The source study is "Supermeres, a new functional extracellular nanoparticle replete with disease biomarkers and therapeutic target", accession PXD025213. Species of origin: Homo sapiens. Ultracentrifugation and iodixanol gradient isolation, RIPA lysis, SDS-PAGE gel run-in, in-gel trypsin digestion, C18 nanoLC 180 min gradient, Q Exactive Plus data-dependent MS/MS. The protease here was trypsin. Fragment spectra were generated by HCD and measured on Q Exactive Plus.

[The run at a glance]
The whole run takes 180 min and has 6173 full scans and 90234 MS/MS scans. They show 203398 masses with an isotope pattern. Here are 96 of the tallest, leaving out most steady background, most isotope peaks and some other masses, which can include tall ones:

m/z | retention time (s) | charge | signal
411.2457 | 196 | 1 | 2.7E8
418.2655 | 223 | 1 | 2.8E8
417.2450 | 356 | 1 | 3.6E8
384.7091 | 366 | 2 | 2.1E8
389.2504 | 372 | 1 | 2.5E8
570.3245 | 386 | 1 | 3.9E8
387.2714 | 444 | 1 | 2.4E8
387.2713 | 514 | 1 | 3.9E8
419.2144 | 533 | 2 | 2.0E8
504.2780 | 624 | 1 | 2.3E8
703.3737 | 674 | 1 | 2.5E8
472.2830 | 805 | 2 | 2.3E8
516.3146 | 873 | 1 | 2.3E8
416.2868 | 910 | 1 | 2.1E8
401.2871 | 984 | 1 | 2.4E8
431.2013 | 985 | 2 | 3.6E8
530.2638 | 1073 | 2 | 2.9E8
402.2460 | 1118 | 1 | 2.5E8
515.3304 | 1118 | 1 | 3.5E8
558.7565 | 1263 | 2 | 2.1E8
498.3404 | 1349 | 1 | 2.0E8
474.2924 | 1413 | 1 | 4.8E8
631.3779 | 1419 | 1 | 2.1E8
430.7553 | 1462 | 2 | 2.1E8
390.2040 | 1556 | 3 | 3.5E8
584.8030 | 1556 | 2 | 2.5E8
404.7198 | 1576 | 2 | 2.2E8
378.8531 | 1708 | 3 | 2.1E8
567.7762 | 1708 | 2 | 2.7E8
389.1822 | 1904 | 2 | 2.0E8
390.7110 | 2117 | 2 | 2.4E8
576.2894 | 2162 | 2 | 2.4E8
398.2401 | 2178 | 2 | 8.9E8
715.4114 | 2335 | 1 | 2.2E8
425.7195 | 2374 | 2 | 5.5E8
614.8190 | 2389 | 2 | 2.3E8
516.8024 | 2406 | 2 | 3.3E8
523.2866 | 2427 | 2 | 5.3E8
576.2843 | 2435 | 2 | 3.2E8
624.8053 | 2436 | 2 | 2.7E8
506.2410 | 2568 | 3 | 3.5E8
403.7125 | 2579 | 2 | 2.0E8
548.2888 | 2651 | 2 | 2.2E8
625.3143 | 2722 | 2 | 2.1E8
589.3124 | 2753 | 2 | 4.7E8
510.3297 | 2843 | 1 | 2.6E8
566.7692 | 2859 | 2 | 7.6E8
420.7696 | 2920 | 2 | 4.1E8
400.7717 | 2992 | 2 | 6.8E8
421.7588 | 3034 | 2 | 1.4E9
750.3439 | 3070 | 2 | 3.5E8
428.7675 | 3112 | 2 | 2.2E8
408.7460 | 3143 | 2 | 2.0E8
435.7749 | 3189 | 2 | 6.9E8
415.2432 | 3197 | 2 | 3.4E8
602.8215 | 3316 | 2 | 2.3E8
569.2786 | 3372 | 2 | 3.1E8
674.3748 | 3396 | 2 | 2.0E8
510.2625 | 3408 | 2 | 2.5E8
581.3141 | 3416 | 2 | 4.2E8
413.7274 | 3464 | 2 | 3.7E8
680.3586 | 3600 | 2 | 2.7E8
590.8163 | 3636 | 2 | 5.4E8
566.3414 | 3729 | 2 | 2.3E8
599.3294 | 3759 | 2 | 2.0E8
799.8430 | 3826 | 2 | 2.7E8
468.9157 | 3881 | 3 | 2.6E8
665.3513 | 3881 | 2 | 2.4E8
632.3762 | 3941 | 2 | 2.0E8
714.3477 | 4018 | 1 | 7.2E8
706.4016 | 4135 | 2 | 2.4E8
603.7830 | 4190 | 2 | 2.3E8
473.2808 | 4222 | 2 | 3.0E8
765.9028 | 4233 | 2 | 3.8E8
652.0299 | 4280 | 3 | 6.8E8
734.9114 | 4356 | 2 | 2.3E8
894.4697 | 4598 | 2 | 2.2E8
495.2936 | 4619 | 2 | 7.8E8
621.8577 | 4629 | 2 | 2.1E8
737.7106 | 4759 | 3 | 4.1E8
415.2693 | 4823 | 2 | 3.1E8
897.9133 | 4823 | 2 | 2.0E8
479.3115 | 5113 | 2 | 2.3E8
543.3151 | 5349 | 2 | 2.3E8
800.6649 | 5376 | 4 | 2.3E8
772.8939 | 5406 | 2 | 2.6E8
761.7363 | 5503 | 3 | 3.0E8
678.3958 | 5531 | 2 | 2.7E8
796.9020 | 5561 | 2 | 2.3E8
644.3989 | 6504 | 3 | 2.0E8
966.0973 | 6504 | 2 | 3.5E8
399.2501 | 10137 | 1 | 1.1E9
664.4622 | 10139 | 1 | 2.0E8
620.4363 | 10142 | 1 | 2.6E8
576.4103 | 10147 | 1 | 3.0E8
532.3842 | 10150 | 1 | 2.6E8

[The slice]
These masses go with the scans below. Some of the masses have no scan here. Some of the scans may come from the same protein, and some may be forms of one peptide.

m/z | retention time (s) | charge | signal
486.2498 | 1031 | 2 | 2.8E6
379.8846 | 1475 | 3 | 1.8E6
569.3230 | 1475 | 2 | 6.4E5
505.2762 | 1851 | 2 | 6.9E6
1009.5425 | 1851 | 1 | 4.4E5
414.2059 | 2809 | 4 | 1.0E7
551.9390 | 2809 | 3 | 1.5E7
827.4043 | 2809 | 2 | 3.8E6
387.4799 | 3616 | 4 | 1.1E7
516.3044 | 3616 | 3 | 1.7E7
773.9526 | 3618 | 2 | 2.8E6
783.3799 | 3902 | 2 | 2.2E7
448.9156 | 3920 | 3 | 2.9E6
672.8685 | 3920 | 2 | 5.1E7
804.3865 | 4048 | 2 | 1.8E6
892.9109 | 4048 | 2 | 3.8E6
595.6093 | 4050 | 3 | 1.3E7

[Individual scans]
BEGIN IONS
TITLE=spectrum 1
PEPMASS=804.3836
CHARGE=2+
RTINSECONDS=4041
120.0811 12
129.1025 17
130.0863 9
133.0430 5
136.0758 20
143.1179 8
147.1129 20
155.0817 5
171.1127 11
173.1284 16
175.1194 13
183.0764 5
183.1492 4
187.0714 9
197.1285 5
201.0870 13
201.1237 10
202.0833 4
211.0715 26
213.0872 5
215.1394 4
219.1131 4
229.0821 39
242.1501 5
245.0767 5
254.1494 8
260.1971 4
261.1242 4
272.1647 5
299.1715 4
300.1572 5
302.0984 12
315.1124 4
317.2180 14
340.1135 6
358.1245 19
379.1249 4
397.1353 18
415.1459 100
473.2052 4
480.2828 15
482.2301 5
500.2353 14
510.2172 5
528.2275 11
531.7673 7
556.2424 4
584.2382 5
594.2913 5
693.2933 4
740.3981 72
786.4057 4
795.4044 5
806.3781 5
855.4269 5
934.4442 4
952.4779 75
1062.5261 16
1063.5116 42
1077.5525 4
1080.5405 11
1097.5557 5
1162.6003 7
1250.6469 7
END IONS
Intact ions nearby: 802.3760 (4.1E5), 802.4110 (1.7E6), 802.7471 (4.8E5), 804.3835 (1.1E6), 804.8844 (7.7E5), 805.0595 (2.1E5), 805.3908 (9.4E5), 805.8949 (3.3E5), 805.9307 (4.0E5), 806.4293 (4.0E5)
Assignments: y1-H2O (129.1025); y1-NH3 (130.0863); Y immonium (136.0758); int GI-CO (143.1179); y1 (147.1129); int GI (171.1127); int EG (187.0714); a2 (201.0870); b2-H2O (211.0715); int PD (213.0872); b2 (229.0821); int IQ (242.1501); int DE (245.0767); y2 (260.1971); int PY (261.1242); int GIQ (299.1715); int EGI (300.1572); int DEG (302.0984); y3 (317.2180); b3-H2O (340.1135); b3 (358.1245); b4-H2O (397.1353); b4 (415.1459); int PDPY (473.2052); y4 (480.2828); a5 (500.2353); b5-H2O (510.2172); b5 (528.2275); y9-H2O 2+ (531.7673); int PYYGL (594.2913); int PDPYYG (693.2933); y6 (740.3981); y7 (855.4269); y8 (952.4779); y9-H2O (1062.5261); y9-NH3 (1063.5116); y9 (1080.5405); y11 (1250.6469)
Top candidate: (+42.01)-ADEGIQPDPYYGLK
Est. probability: 0.75
Alternatives: other, probability 0.25
Source protein: Cell migration-inducing and hyaluronan-binding protein (CEMIP, Q8WUJ3), if the peptide is right

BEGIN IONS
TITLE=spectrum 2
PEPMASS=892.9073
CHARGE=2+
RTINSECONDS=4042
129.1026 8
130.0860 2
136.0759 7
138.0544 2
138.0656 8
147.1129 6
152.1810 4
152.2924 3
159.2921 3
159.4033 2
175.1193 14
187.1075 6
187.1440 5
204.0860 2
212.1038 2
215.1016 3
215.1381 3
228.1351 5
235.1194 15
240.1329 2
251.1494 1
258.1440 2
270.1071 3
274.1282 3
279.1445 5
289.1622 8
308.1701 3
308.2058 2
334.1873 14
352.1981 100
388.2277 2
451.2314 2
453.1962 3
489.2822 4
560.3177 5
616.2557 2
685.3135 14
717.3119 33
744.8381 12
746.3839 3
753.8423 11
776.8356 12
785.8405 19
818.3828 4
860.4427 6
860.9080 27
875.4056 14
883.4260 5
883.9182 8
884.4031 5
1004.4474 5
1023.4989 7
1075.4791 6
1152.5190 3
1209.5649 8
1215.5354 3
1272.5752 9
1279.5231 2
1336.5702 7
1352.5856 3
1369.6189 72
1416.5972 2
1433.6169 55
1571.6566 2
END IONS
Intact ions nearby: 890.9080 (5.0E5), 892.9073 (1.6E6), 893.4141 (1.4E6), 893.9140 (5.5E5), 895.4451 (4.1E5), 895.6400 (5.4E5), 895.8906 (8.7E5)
Assignments: Y immonium (136.0759); y1 (175.1193); a2 (187.1440); int PGG (212.1038); b2 (215.1381); int HP (235.1194); int LH (251.1494); b3-H2O (334.1873); b3 (352.1981); y3 (451.2314); y13-CH4SO 2+ (685.3135); y13 2+ (717.3119); y14-CH4SO 2+ (753.8423); y14-H2O 2+ (776.8356); y14 2+ (785.8405); y6 (818.3828); precursor-CH4SO 2+ (860.9080); y7 (875.4056); y8 (1004.4474); y9 (1075.4791); y11-CH4SO (1215.5354); y12 (1336.5702); y13-CH4SO (1369.6189); y13-NH3 (1416.5972); y13 (1433.6169)
Top candidate: TLHPGGM(+15.99)AEGGYFFER
Est. probability: 0.99
Alternatives: none
Source protein: Cell migration-inducing and hyaluronan-binding protein (CEMIP, Q8WUJ3)
Likely co-fragmented peptide: DVDSC(+57.02)GEYNWATVGGR (2+, m/z 893.38): b2 (215.1016); y3 (289.1622); y4 (388.2277); y6 (560.3177); y8 (860.4427); y9 (1023.4989); y11 (1209.5649); y14 (1571.6566)

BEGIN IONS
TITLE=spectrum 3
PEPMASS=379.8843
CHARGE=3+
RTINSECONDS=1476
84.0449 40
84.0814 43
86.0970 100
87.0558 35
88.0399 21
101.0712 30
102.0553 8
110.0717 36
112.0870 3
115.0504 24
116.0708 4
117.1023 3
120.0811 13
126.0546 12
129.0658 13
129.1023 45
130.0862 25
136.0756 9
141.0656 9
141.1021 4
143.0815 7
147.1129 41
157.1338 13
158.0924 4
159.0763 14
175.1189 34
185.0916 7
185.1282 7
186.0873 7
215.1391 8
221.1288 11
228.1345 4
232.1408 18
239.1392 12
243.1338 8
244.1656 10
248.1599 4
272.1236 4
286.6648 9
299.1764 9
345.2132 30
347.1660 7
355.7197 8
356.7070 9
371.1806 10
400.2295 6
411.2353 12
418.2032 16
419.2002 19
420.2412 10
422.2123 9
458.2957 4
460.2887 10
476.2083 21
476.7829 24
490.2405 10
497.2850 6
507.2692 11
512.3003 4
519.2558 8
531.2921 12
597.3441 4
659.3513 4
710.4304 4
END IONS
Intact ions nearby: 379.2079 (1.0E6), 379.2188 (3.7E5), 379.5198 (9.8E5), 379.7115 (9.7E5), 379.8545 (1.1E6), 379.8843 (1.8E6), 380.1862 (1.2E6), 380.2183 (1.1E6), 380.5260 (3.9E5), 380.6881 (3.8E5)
Assignments: E-H2O immonium (84.0449); K-NH3 immonium (84.0814); L/I immonium (86.0970); a2 (87.0558); Q immonium (101.0712); E immonium (102.0553); H immonium (110.0717); b2 (115.0504); y1-H2O (129.1023); y1-NH3 (130.0862); y1 (147.1129); a3 (158.0924); b3 (186.0873); y6 2+ (355.7197); y7-H2O 2+ (411.2353); y7 2+ (420.2412); y4 (460.2887); y8 2+ (476.7829); y9 2+ (512.3003); y5 (597.3441); y6 (710.4304)
Top candidate: GGALELHGQKK
Est. probability: 0.99
Alternatives: none
Source protein: Cell migration-inducing and hyaluronan-binding protein (CEMIP, Q8WUJ3)

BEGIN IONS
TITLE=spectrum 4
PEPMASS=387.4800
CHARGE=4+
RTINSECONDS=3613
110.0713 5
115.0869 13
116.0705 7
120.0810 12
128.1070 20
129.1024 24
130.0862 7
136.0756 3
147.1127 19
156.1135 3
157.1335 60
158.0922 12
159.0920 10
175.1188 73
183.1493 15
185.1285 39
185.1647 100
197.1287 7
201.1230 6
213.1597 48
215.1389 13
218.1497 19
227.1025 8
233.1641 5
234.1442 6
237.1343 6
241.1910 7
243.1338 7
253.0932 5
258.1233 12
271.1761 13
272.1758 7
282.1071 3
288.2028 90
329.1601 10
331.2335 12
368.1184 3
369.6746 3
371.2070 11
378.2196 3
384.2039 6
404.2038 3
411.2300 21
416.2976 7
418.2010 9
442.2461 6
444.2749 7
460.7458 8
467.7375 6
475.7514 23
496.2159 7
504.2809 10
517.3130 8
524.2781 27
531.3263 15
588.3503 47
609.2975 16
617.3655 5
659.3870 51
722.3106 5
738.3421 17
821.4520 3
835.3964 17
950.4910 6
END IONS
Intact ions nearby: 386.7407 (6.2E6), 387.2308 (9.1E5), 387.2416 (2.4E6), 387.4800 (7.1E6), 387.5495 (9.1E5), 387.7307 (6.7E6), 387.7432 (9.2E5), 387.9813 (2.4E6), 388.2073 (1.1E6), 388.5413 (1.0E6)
Assignments: H immonium (110.0713); y1-NH3 (158.0922); y1 (175.1188); a2 (185.1647); b2 (213.1597); y2-NH3 (271.1761); y2 (288.2028); int DHD (368.1184); b7 2+ (411.2300); b8 2+ (475.7514); int KDHD (496.2159); b9 2+ (524.2781); b7 (821.4520); b8 (950.4910)
Top candidate: LVIKDHDEPIVLR
Est. probability: 0.99
Alternatives: none
Source protein: Cell migration-inducing and hyaluronan-binding protein (CEMIP, Q8WUJ3)

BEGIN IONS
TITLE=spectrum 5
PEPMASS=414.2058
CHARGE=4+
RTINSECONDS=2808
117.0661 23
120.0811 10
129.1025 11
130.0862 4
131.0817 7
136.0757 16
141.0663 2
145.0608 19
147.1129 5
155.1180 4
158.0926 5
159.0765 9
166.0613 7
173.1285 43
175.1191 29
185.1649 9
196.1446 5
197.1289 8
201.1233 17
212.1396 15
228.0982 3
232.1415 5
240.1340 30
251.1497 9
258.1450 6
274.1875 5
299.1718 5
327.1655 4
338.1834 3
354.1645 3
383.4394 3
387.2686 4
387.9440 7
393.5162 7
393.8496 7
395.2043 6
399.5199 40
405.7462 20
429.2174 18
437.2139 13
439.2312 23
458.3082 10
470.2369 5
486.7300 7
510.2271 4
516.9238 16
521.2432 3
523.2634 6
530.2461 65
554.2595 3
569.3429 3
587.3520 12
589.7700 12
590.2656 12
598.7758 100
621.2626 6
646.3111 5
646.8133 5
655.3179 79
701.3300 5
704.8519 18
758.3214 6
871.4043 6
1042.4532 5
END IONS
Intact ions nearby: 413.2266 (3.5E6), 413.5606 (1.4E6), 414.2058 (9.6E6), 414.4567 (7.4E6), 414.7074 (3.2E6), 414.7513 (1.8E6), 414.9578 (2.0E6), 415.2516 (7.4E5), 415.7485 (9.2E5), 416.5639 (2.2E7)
Assignments: a2 (117.0661); F immonium (120.0811); int GT-CO (131.0817); Y immonium (136.0757); int GT-H2O (141.0663); b2 (145.0608); y1-NH3 (158.0926); int GT (159.0765); int TV-CO (173.1285); y1 (175.1191); int TV (201.1233); b3-H2O (228.0982); int GTV-H2O (240.1340); int IH (251.1497); int GTV (258.1450); b4-H2O (327.1655); y2 (338.1834); y9 3+ (399.5199); y6 2+ (429.2174); y10 3+ (437.2139); y3 (439.2312); y11 3+ (470.2369); y7 2+ (486.7300); y8-H2O 2+ (521.2432); y8 2+ (530.2461); y4 (554.2595); y9-H2O 2+ (589.7700); y9-NH3 2+ (590.2656); y9 2+ (598.7758); y10-H2O 2+ (646.3111); y10-H2O 2+ isotope (646.8133); y10 2+ (655.3179); y5 (701.3300); y11 2+ (704.8519); y8-NH3 (1042.4532)
Top candidate: SGTVIHSDRFDTYR
Est. probability: 0.99
Alternatives: none
Source protein: Cell migration-inducing and hyaluronan-binding protein (CEMIP, Q8WUJ3)

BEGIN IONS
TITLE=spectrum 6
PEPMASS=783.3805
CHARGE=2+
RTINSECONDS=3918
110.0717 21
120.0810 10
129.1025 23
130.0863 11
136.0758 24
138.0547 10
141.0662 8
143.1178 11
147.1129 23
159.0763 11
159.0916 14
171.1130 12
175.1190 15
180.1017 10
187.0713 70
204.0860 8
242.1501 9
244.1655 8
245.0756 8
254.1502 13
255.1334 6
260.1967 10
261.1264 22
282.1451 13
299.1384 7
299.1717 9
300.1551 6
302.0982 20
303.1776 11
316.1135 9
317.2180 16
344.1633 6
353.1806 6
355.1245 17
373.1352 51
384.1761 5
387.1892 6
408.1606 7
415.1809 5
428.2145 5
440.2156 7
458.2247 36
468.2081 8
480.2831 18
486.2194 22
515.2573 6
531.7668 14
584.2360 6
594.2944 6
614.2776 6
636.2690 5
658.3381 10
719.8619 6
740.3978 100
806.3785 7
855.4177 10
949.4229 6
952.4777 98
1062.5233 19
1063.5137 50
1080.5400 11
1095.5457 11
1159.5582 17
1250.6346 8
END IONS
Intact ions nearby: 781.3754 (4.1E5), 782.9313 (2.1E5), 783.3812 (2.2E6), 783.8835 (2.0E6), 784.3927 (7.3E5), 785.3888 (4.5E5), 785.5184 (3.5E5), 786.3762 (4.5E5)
Assignments: y1-H2O (129.1025); y1-NH3 (130.0863); Y immonium (136.0758); int GI-CO (143.1178); y1 (147.1129); a2 (159.0763); int GI (171.1130); b2 (187.0713); int IQ (242.1501); int DE (245.0756); y2 (260.1967); int EGI-H2O (282.1451); int GIQ (299.1717); int EGI (300.1551); int DEG (302.0982); b3 (316.1135); y3 (317.2180); b4-H2O (355.1245); b4 (373.1352); int DEGI (415.1809); y7 2+ (428.2145); a5 (458.2247); b5-H2O (468.2081); y4 (480.2831); b5 (486.2194); y9-H2O 2+ (531.7668); int PYYGL (594.2944); b6 (614.2776); int PDPYY (636.2690); y6 (740.3978); y7 (855.4177); y8 (952.4777); y9-H2O (1062.5233); y9-NH3 (1063.5137); y9 (1080.5400); y11 (1250.6346)
Top candidate: ADEGIQPDPYYGLK
Est. probability: 0.99
Alternatives: none
Source protein: Cell migration-inducing and hyaluronan-binding protein (CEMIP, Q8WUJ3)

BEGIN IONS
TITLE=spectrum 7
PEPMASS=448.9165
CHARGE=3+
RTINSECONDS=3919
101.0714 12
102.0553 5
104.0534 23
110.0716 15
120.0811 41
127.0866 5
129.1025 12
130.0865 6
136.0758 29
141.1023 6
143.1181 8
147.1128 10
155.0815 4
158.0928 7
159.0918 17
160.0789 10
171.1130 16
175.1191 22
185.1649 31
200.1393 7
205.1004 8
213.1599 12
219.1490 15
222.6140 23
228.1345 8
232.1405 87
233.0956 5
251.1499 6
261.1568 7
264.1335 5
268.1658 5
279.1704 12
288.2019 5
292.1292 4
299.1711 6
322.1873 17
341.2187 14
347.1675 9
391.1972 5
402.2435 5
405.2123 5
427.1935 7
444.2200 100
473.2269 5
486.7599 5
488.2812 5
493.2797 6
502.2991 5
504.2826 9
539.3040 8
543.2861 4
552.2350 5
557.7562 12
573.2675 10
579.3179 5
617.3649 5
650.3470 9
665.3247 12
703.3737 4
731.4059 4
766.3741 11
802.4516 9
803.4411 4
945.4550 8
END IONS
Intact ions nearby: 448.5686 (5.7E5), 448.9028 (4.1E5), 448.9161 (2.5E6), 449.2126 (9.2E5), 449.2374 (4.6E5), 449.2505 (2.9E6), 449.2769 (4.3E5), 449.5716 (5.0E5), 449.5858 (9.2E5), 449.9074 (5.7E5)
Assignments: Q immonium (101.0714); Y immonium (136.0758); int AV-CO (143.1181); y1-NH3 (158.0928); int AV (171.1130); y1 (175.1191); a2 (185.1649); int VQ-CO (200.1393); b2 (213.1599); y4 2+ (222.6140); int VQ (228.1345); y2 (232.1405); int QY-CO (264.1335); int AVP (268.1658); int QY (292.1292); int LNA (299.1711); b3 (341.2187); y3 (347.1675); int VQY (391.1972); int QYL (405.2123); y4-NH3 (427.1935); y4 (444.2200); b4 (504.2826); y5 (543.2861); b5 (617.3649); b6 (731.4059); b7 (802.4516)
Top candidate: LVQYLNAVPDGR
Est. probability: 0.99
Alternatives: none
Source protein: Cell migration-inducing and hyaluronan-binding protein (CEMIP, Q8WUJ3)

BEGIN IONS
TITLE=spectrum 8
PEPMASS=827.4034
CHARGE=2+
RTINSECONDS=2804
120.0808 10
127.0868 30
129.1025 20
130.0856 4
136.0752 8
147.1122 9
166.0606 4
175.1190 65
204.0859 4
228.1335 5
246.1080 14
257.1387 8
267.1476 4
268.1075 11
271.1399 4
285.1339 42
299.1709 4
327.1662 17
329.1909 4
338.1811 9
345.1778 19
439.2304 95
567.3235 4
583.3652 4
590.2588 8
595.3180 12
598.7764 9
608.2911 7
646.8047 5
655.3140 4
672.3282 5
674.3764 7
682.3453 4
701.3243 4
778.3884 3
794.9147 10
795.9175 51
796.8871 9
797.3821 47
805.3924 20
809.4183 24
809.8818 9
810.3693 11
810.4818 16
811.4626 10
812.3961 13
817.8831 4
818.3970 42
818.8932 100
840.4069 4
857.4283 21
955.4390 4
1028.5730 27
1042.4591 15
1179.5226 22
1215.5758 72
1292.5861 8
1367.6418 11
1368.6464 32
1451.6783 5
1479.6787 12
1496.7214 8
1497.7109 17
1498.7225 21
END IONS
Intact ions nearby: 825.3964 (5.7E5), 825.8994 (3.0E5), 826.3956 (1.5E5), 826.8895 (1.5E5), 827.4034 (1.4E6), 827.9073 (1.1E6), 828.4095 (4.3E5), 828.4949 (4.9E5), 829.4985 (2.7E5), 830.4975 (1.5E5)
The same neutral mass as scan 5, at another charge and at about the same time. Recurring here: scan 5's y1, y2, y3, y5, y9 2+ and y10 2+.
Assignments: F immonium (120.0808); Y immonium (136.0752); y1 (175.1190); b3 (246.1080); b4-H2O (327.1662); y2 (338.1811); b4 (345.1778); y3 (439.2304); a6 (567.3235); y9-NH3 2+ (590.2588); b6 (595.3180); y9 2+ (598.7764); b11 2+ (608.2911); y10-NH3 2+ (646.8047); y10 2+ (655.3140); b7 (682.3453); y5 (701.3243); b8 (797.3821); precursor-H2O 2+ (818.3970); precursor-NH3 2+ (818.8932); y6-NH3 (840.4069); y6 (857.4283); y7-NH3 (955.4390); y8-NH3 (1042.4591); y9-NH3 (1179.5226); b11 (1215.5758); y10-NH3 (1292.5861); b13 (1479.6787)
Top candidate: SGTVIHSDRFDTYR
Est. probability: 0.99
Alternatives: none
Source protein: Cell migration-inducing and hyaluronan-binding protein (CEMIP, Q8WUJ3)

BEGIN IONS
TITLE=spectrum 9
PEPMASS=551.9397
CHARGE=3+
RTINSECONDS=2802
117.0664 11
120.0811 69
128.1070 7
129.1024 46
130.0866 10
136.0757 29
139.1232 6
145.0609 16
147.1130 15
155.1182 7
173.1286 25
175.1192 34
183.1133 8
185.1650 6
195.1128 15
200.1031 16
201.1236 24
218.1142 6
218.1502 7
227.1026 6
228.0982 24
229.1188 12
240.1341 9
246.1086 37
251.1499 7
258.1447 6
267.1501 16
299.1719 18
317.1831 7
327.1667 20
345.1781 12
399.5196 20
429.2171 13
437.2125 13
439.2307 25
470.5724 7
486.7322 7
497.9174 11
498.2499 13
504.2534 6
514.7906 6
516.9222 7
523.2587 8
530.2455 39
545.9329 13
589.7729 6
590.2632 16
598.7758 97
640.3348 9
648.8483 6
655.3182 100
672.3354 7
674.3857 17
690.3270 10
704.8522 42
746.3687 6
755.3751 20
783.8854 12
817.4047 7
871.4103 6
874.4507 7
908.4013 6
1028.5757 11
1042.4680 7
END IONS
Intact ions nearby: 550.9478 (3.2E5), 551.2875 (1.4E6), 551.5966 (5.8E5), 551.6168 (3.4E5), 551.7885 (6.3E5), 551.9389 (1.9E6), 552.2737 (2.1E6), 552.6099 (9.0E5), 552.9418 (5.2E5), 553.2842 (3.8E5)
Same neutral mass as scan 5, in a different charge state and at about the same time. Shared peaks include that scan's y1, y3, y6 2+, y7 2+, y8 2+, y9 2+, y10 2+ and y11 2+.
Assignments: a2 (117.0664); F immonium (120.0811); Y immonium (136.0757); b2 (145.0609); int TV-CO (173.1286); y1 (175.1192); int TV-H2O (183.1133); int TV (201.1236); a3 (218.1142); b3-H2O (228.0982); int GTV-H2O (240.1341); b3 (246.1086); int IH (251.1499); int GTV (258.1447); a4 (317.1831); b4-H2O (327.1667); b4 (345.1781); y6 2+ (429.2171); y3 (439.2307); y7 2+ (486.7322); y8 2+ (530.2455); precursor-H2O 3+ (545.9329); y9-H2O 2+ (589.7729); y9-NH3 2+ (590.2632); y9 2+ (598.7758); y10 2+ (655.3182); y11 2+ (704.8522); y12-H2O 2+ (746.3687); y12 2+ (755.3751); y13 2+ (783.8854); y8-NH3 (1042.4680)
Top candidate: SGTVIHSDRFDTYR
Est. probability: 0.99
Alternatives: none
Source protein: Cell migration-inducing and hyaluronan-binding protein (CEMIP, Q8WUJ3)

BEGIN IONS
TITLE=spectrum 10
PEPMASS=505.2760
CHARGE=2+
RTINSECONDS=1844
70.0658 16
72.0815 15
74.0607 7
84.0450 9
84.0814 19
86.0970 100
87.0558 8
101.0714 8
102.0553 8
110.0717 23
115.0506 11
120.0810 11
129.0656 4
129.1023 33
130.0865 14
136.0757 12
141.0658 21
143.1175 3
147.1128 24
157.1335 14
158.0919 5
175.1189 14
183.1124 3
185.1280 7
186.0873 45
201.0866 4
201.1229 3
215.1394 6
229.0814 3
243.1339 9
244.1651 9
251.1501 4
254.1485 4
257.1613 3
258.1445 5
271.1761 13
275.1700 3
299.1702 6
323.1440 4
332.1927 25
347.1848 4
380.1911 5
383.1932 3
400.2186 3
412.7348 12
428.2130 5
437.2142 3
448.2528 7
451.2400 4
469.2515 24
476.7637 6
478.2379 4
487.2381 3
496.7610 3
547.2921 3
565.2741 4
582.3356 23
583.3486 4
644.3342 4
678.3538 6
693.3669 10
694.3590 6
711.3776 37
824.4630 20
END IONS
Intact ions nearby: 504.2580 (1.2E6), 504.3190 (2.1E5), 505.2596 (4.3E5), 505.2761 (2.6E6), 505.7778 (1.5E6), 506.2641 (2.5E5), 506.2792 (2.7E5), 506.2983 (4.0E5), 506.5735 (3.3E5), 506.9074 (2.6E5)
Relative to scan 3, this peptide measures about 128.09 Da lighter. The peaks in common include scan 3's b2, b3 and y1. Shifted by that mass, divided by the ion's charge: that scan's y4 to 332.1927 (y3 here), y5 to 469.2515 (y4 here), y6 to 582.3356 (y5 here), y8 2+ to 412.7348 (y7 2+ here), y9 2+ to 448.2528 (y8 2+ here).
Assignments: E-H2O immonium (84.0450); K-NH3 immonium (84.0814); L/I immonium (86.0970); a2 (87.0558); Q immonium (101.0714); E immonium (102.0553); H immonium (110.0717); b2 (115.0506); int GA (129.0656); y1-H2O (129.1023); y1-NH3 (130.0865); y1 (147.1128); int AL-CO (157.1335); a3 (158.0919); int AL (185.1280); b3 (186.0873); int LE-CO (215.1394); int LE (243.1339); int LH (251.1501); y2-H2O (257.1613); y2-NH3 (258.1445); a4 (271.1761); y2 (275.1700); b4 (299.1702); int HGQ (323.1440); y3 (332.1927); y6-H2O 2+ (347.1848); int ELH (380.1911); a5 (400.2186); y7 2+ (412.7348); b5 (428.2130); int ELHG (437.2142); y8 2+ (448.2528); y4-H2O (451.2400); y4 (469.2515); y9 2+ (476.7637); precursor-NH3 2+ (496.7610); y5 (582.3356); b7 (678.3538); y6-H2O (693.3669); y6 (711.3776); y7 (824.4630)
Top candidate: GGALELHGQK
Est. probability: 0.99
Alternatives: none
Source protein: Cell migration-inducing and hyaluronan-binding protein (CEMIP, Q8WUJ3)

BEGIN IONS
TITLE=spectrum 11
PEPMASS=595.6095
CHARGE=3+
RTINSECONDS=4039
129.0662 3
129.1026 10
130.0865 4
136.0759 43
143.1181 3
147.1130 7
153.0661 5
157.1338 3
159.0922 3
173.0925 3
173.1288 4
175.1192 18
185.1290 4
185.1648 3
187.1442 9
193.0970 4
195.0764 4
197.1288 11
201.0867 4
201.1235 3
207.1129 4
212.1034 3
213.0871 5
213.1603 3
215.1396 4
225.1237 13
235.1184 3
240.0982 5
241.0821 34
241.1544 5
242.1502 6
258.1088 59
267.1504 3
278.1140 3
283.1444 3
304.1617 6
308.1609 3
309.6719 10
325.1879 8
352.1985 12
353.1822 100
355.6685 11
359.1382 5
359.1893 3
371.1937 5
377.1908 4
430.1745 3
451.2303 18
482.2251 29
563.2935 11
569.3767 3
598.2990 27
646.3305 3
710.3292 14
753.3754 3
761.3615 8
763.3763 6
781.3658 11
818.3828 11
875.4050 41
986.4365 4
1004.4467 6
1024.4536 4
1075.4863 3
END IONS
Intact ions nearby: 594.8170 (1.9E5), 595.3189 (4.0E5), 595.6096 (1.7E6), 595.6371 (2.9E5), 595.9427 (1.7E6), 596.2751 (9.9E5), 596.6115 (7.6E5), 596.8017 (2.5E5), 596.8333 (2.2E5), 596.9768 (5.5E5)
Same neutral mass as scan 2, in a different charge state and at about the same time. Recurring here: that scan's b2, b3, y1, y3, y6, y7, y8 and y9.
Assignments: Y immonium (136.0759); int AE-CO (173.0925); y1 (175.1192); a2 (187.1442); b2-H2O (197.1288); int AE (201.0867); int PGG (212.1034); b2 (215.1396); int HP (235.1184); int AEG-H2O (240.0982); int AEG (258.1088); int GGY (278.1140); y2 (304.1617); b3 (352.1985); b7 2+ (355.6685); int PGGM(+15.99) (359.1382); int PGGM(+15.99)A (430.1745); y3 (451.2303); b6 (563.2935); y4 (598.2990); b7-CH4SO (646.3305); b7 (710.3292); a8 (753.3754); y5 (761.3615); b8 (781.3658); y6 (818.3828); y7 (875.4050); y8-H2O (986.4365); y8 (1004.4467); b11 (1024.4536); y9 (1075.4863)
Top candidate: TLHPGGM(+15.99)AEGGYFFER
Est. probability: 0.99
Alternatives: none
Source protein: Cell migration-inducing and hyaluronan-binding protein (CEMIP, Q8WUJ3)

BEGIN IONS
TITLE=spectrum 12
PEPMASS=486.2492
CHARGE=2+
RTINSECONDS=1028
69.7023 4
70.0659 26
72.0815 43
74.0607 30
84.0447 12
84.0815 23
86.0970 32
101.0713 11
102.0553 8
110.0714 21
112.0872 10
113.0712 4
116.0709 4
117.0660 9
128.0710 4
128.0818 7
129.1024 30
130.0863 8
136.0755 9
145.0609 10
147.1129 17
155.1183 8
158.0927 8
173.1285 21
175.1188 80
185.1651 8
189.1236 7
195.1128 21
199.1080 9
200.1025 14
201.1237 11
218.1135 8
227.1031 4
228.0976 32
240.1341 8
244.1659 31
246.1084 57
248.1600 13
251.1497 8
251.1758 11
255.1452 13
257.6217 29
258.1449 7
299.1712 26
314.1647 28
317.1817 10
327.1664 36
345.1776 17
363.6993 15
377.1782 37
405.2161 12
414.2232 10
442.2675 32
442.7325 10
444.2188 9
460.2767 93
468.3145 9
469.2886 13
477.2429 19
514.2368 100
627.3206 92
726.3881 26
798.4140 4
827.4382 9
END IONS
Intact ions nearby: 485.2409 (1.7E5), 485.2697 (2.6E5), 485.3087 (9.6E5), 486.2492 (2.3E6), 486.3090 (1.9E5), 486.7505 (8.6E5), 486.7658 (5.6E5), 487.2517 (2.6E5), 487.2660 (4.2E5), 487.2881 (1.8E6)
Compared with scan 8, the neutral mass is about 682.31 Da lighter. Shared peaks include that scan's b3, b4 and y1. Shifted by that mass, divided by the ion's charge: scan 8's y9 2+ to 257.6217 (y4 2+ here), y10 2+ to 314.1647 (y5 2+ here).
Assignments: V immonium (72.0815); T immonium (74.0607); L/I immonium (86.0970); H immonium (110.0714); R-NH3 immonium (112.0872); a2 (117.0660); b2 (145.0609); y1-NH3 (158.0927); int TV-CO (173.1285); y1 (175.1188); int TV (201.1237); a3 (218.1135); b3-H2O (228.0976); int GTV-H2O (240.1341); b3 (246.1084); int IH (251.1497); y4 2+ (257.6217); int GTV (258.1449); y5 2+ (314.1647); a4 (317.1817); b4-H2O (327.1664); b4 (345.1776); y6 2+ (363.6993); y3 (377.1782); y7-H2O 2+ (405.2161); y7 2+ (414.2232); y8 2+ (442.7325); precursor-H2O 2+ (477.2429); y4 (514.2368); y5 (627.3206); y6 (726.3881); y7 (827.4382)
Top candidate: SGTVIHSDR
Est. probability: 0.99
Alternatives: none
Source protein: Cell migration-inducing and hyaluronan-binding protein (CEMIP, Q8WUJ3)

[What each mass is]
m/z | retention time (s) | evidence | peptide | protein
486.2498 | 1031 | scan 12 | SGTVIHSDR | CEMIP
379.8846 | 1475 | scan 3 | GGALELHGQKK | CEMIP
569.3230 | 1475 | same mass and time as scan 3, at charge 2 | GGALELHGQKK | CEMIP
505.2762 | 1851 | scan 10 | GGALELHGQK | CEMIP
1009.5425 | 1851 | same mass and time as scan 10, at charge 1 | GGALELHGQK | CEMIP
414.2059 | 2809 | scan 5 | SGTVIHSDRFDTYR | CEMIP
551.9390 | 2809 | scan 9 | SGTVIHSDRFDTYR | CEMIP
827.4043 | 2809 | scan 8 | SGTVIHSDRFDTYR | CEMIP
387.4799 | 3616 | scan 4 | LVIKDHDEPIVLR | CEMIP
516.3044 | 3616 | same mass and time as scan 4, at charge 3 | LVIKDHDEPIVLR | CEMIP
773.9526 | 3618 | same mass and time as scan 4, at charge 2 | LVIKDHDEPIVLR | CEMIP
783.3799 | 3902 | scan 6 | ADEGIQPDPYYGLK | CEMIP
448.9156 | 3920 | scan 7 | LVQYLNAVPDGR | CEMIP
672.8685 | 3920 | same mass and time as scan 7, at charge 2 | LVQYLNAVPDGR | CEMIP
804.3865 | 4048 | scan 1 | (+42.01)-ADEGIQPDPYYGLK (uncertain) | CEMIP, if the peptide is right
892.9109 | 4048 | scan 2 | TLHPGGM(+15.99)AEGGYFFER | CEMIP
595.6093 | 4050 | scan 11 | TLHPGGM(+15.99)AEGGYFFER | CEMIP

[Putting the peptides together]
- Scans 2, 3, 4, 5, 6, 7, 8, 9, 10, 11 and 12: 8 peptides of Cell migration-inducing and hyaluronan-binding protein (CEMIP, Q8WUJ3). These scans cover residues 83-95, 128-141, 148-158, 167-182, 198-211 and 219-230 of its 1361 residues. Scan 1 may belong here too.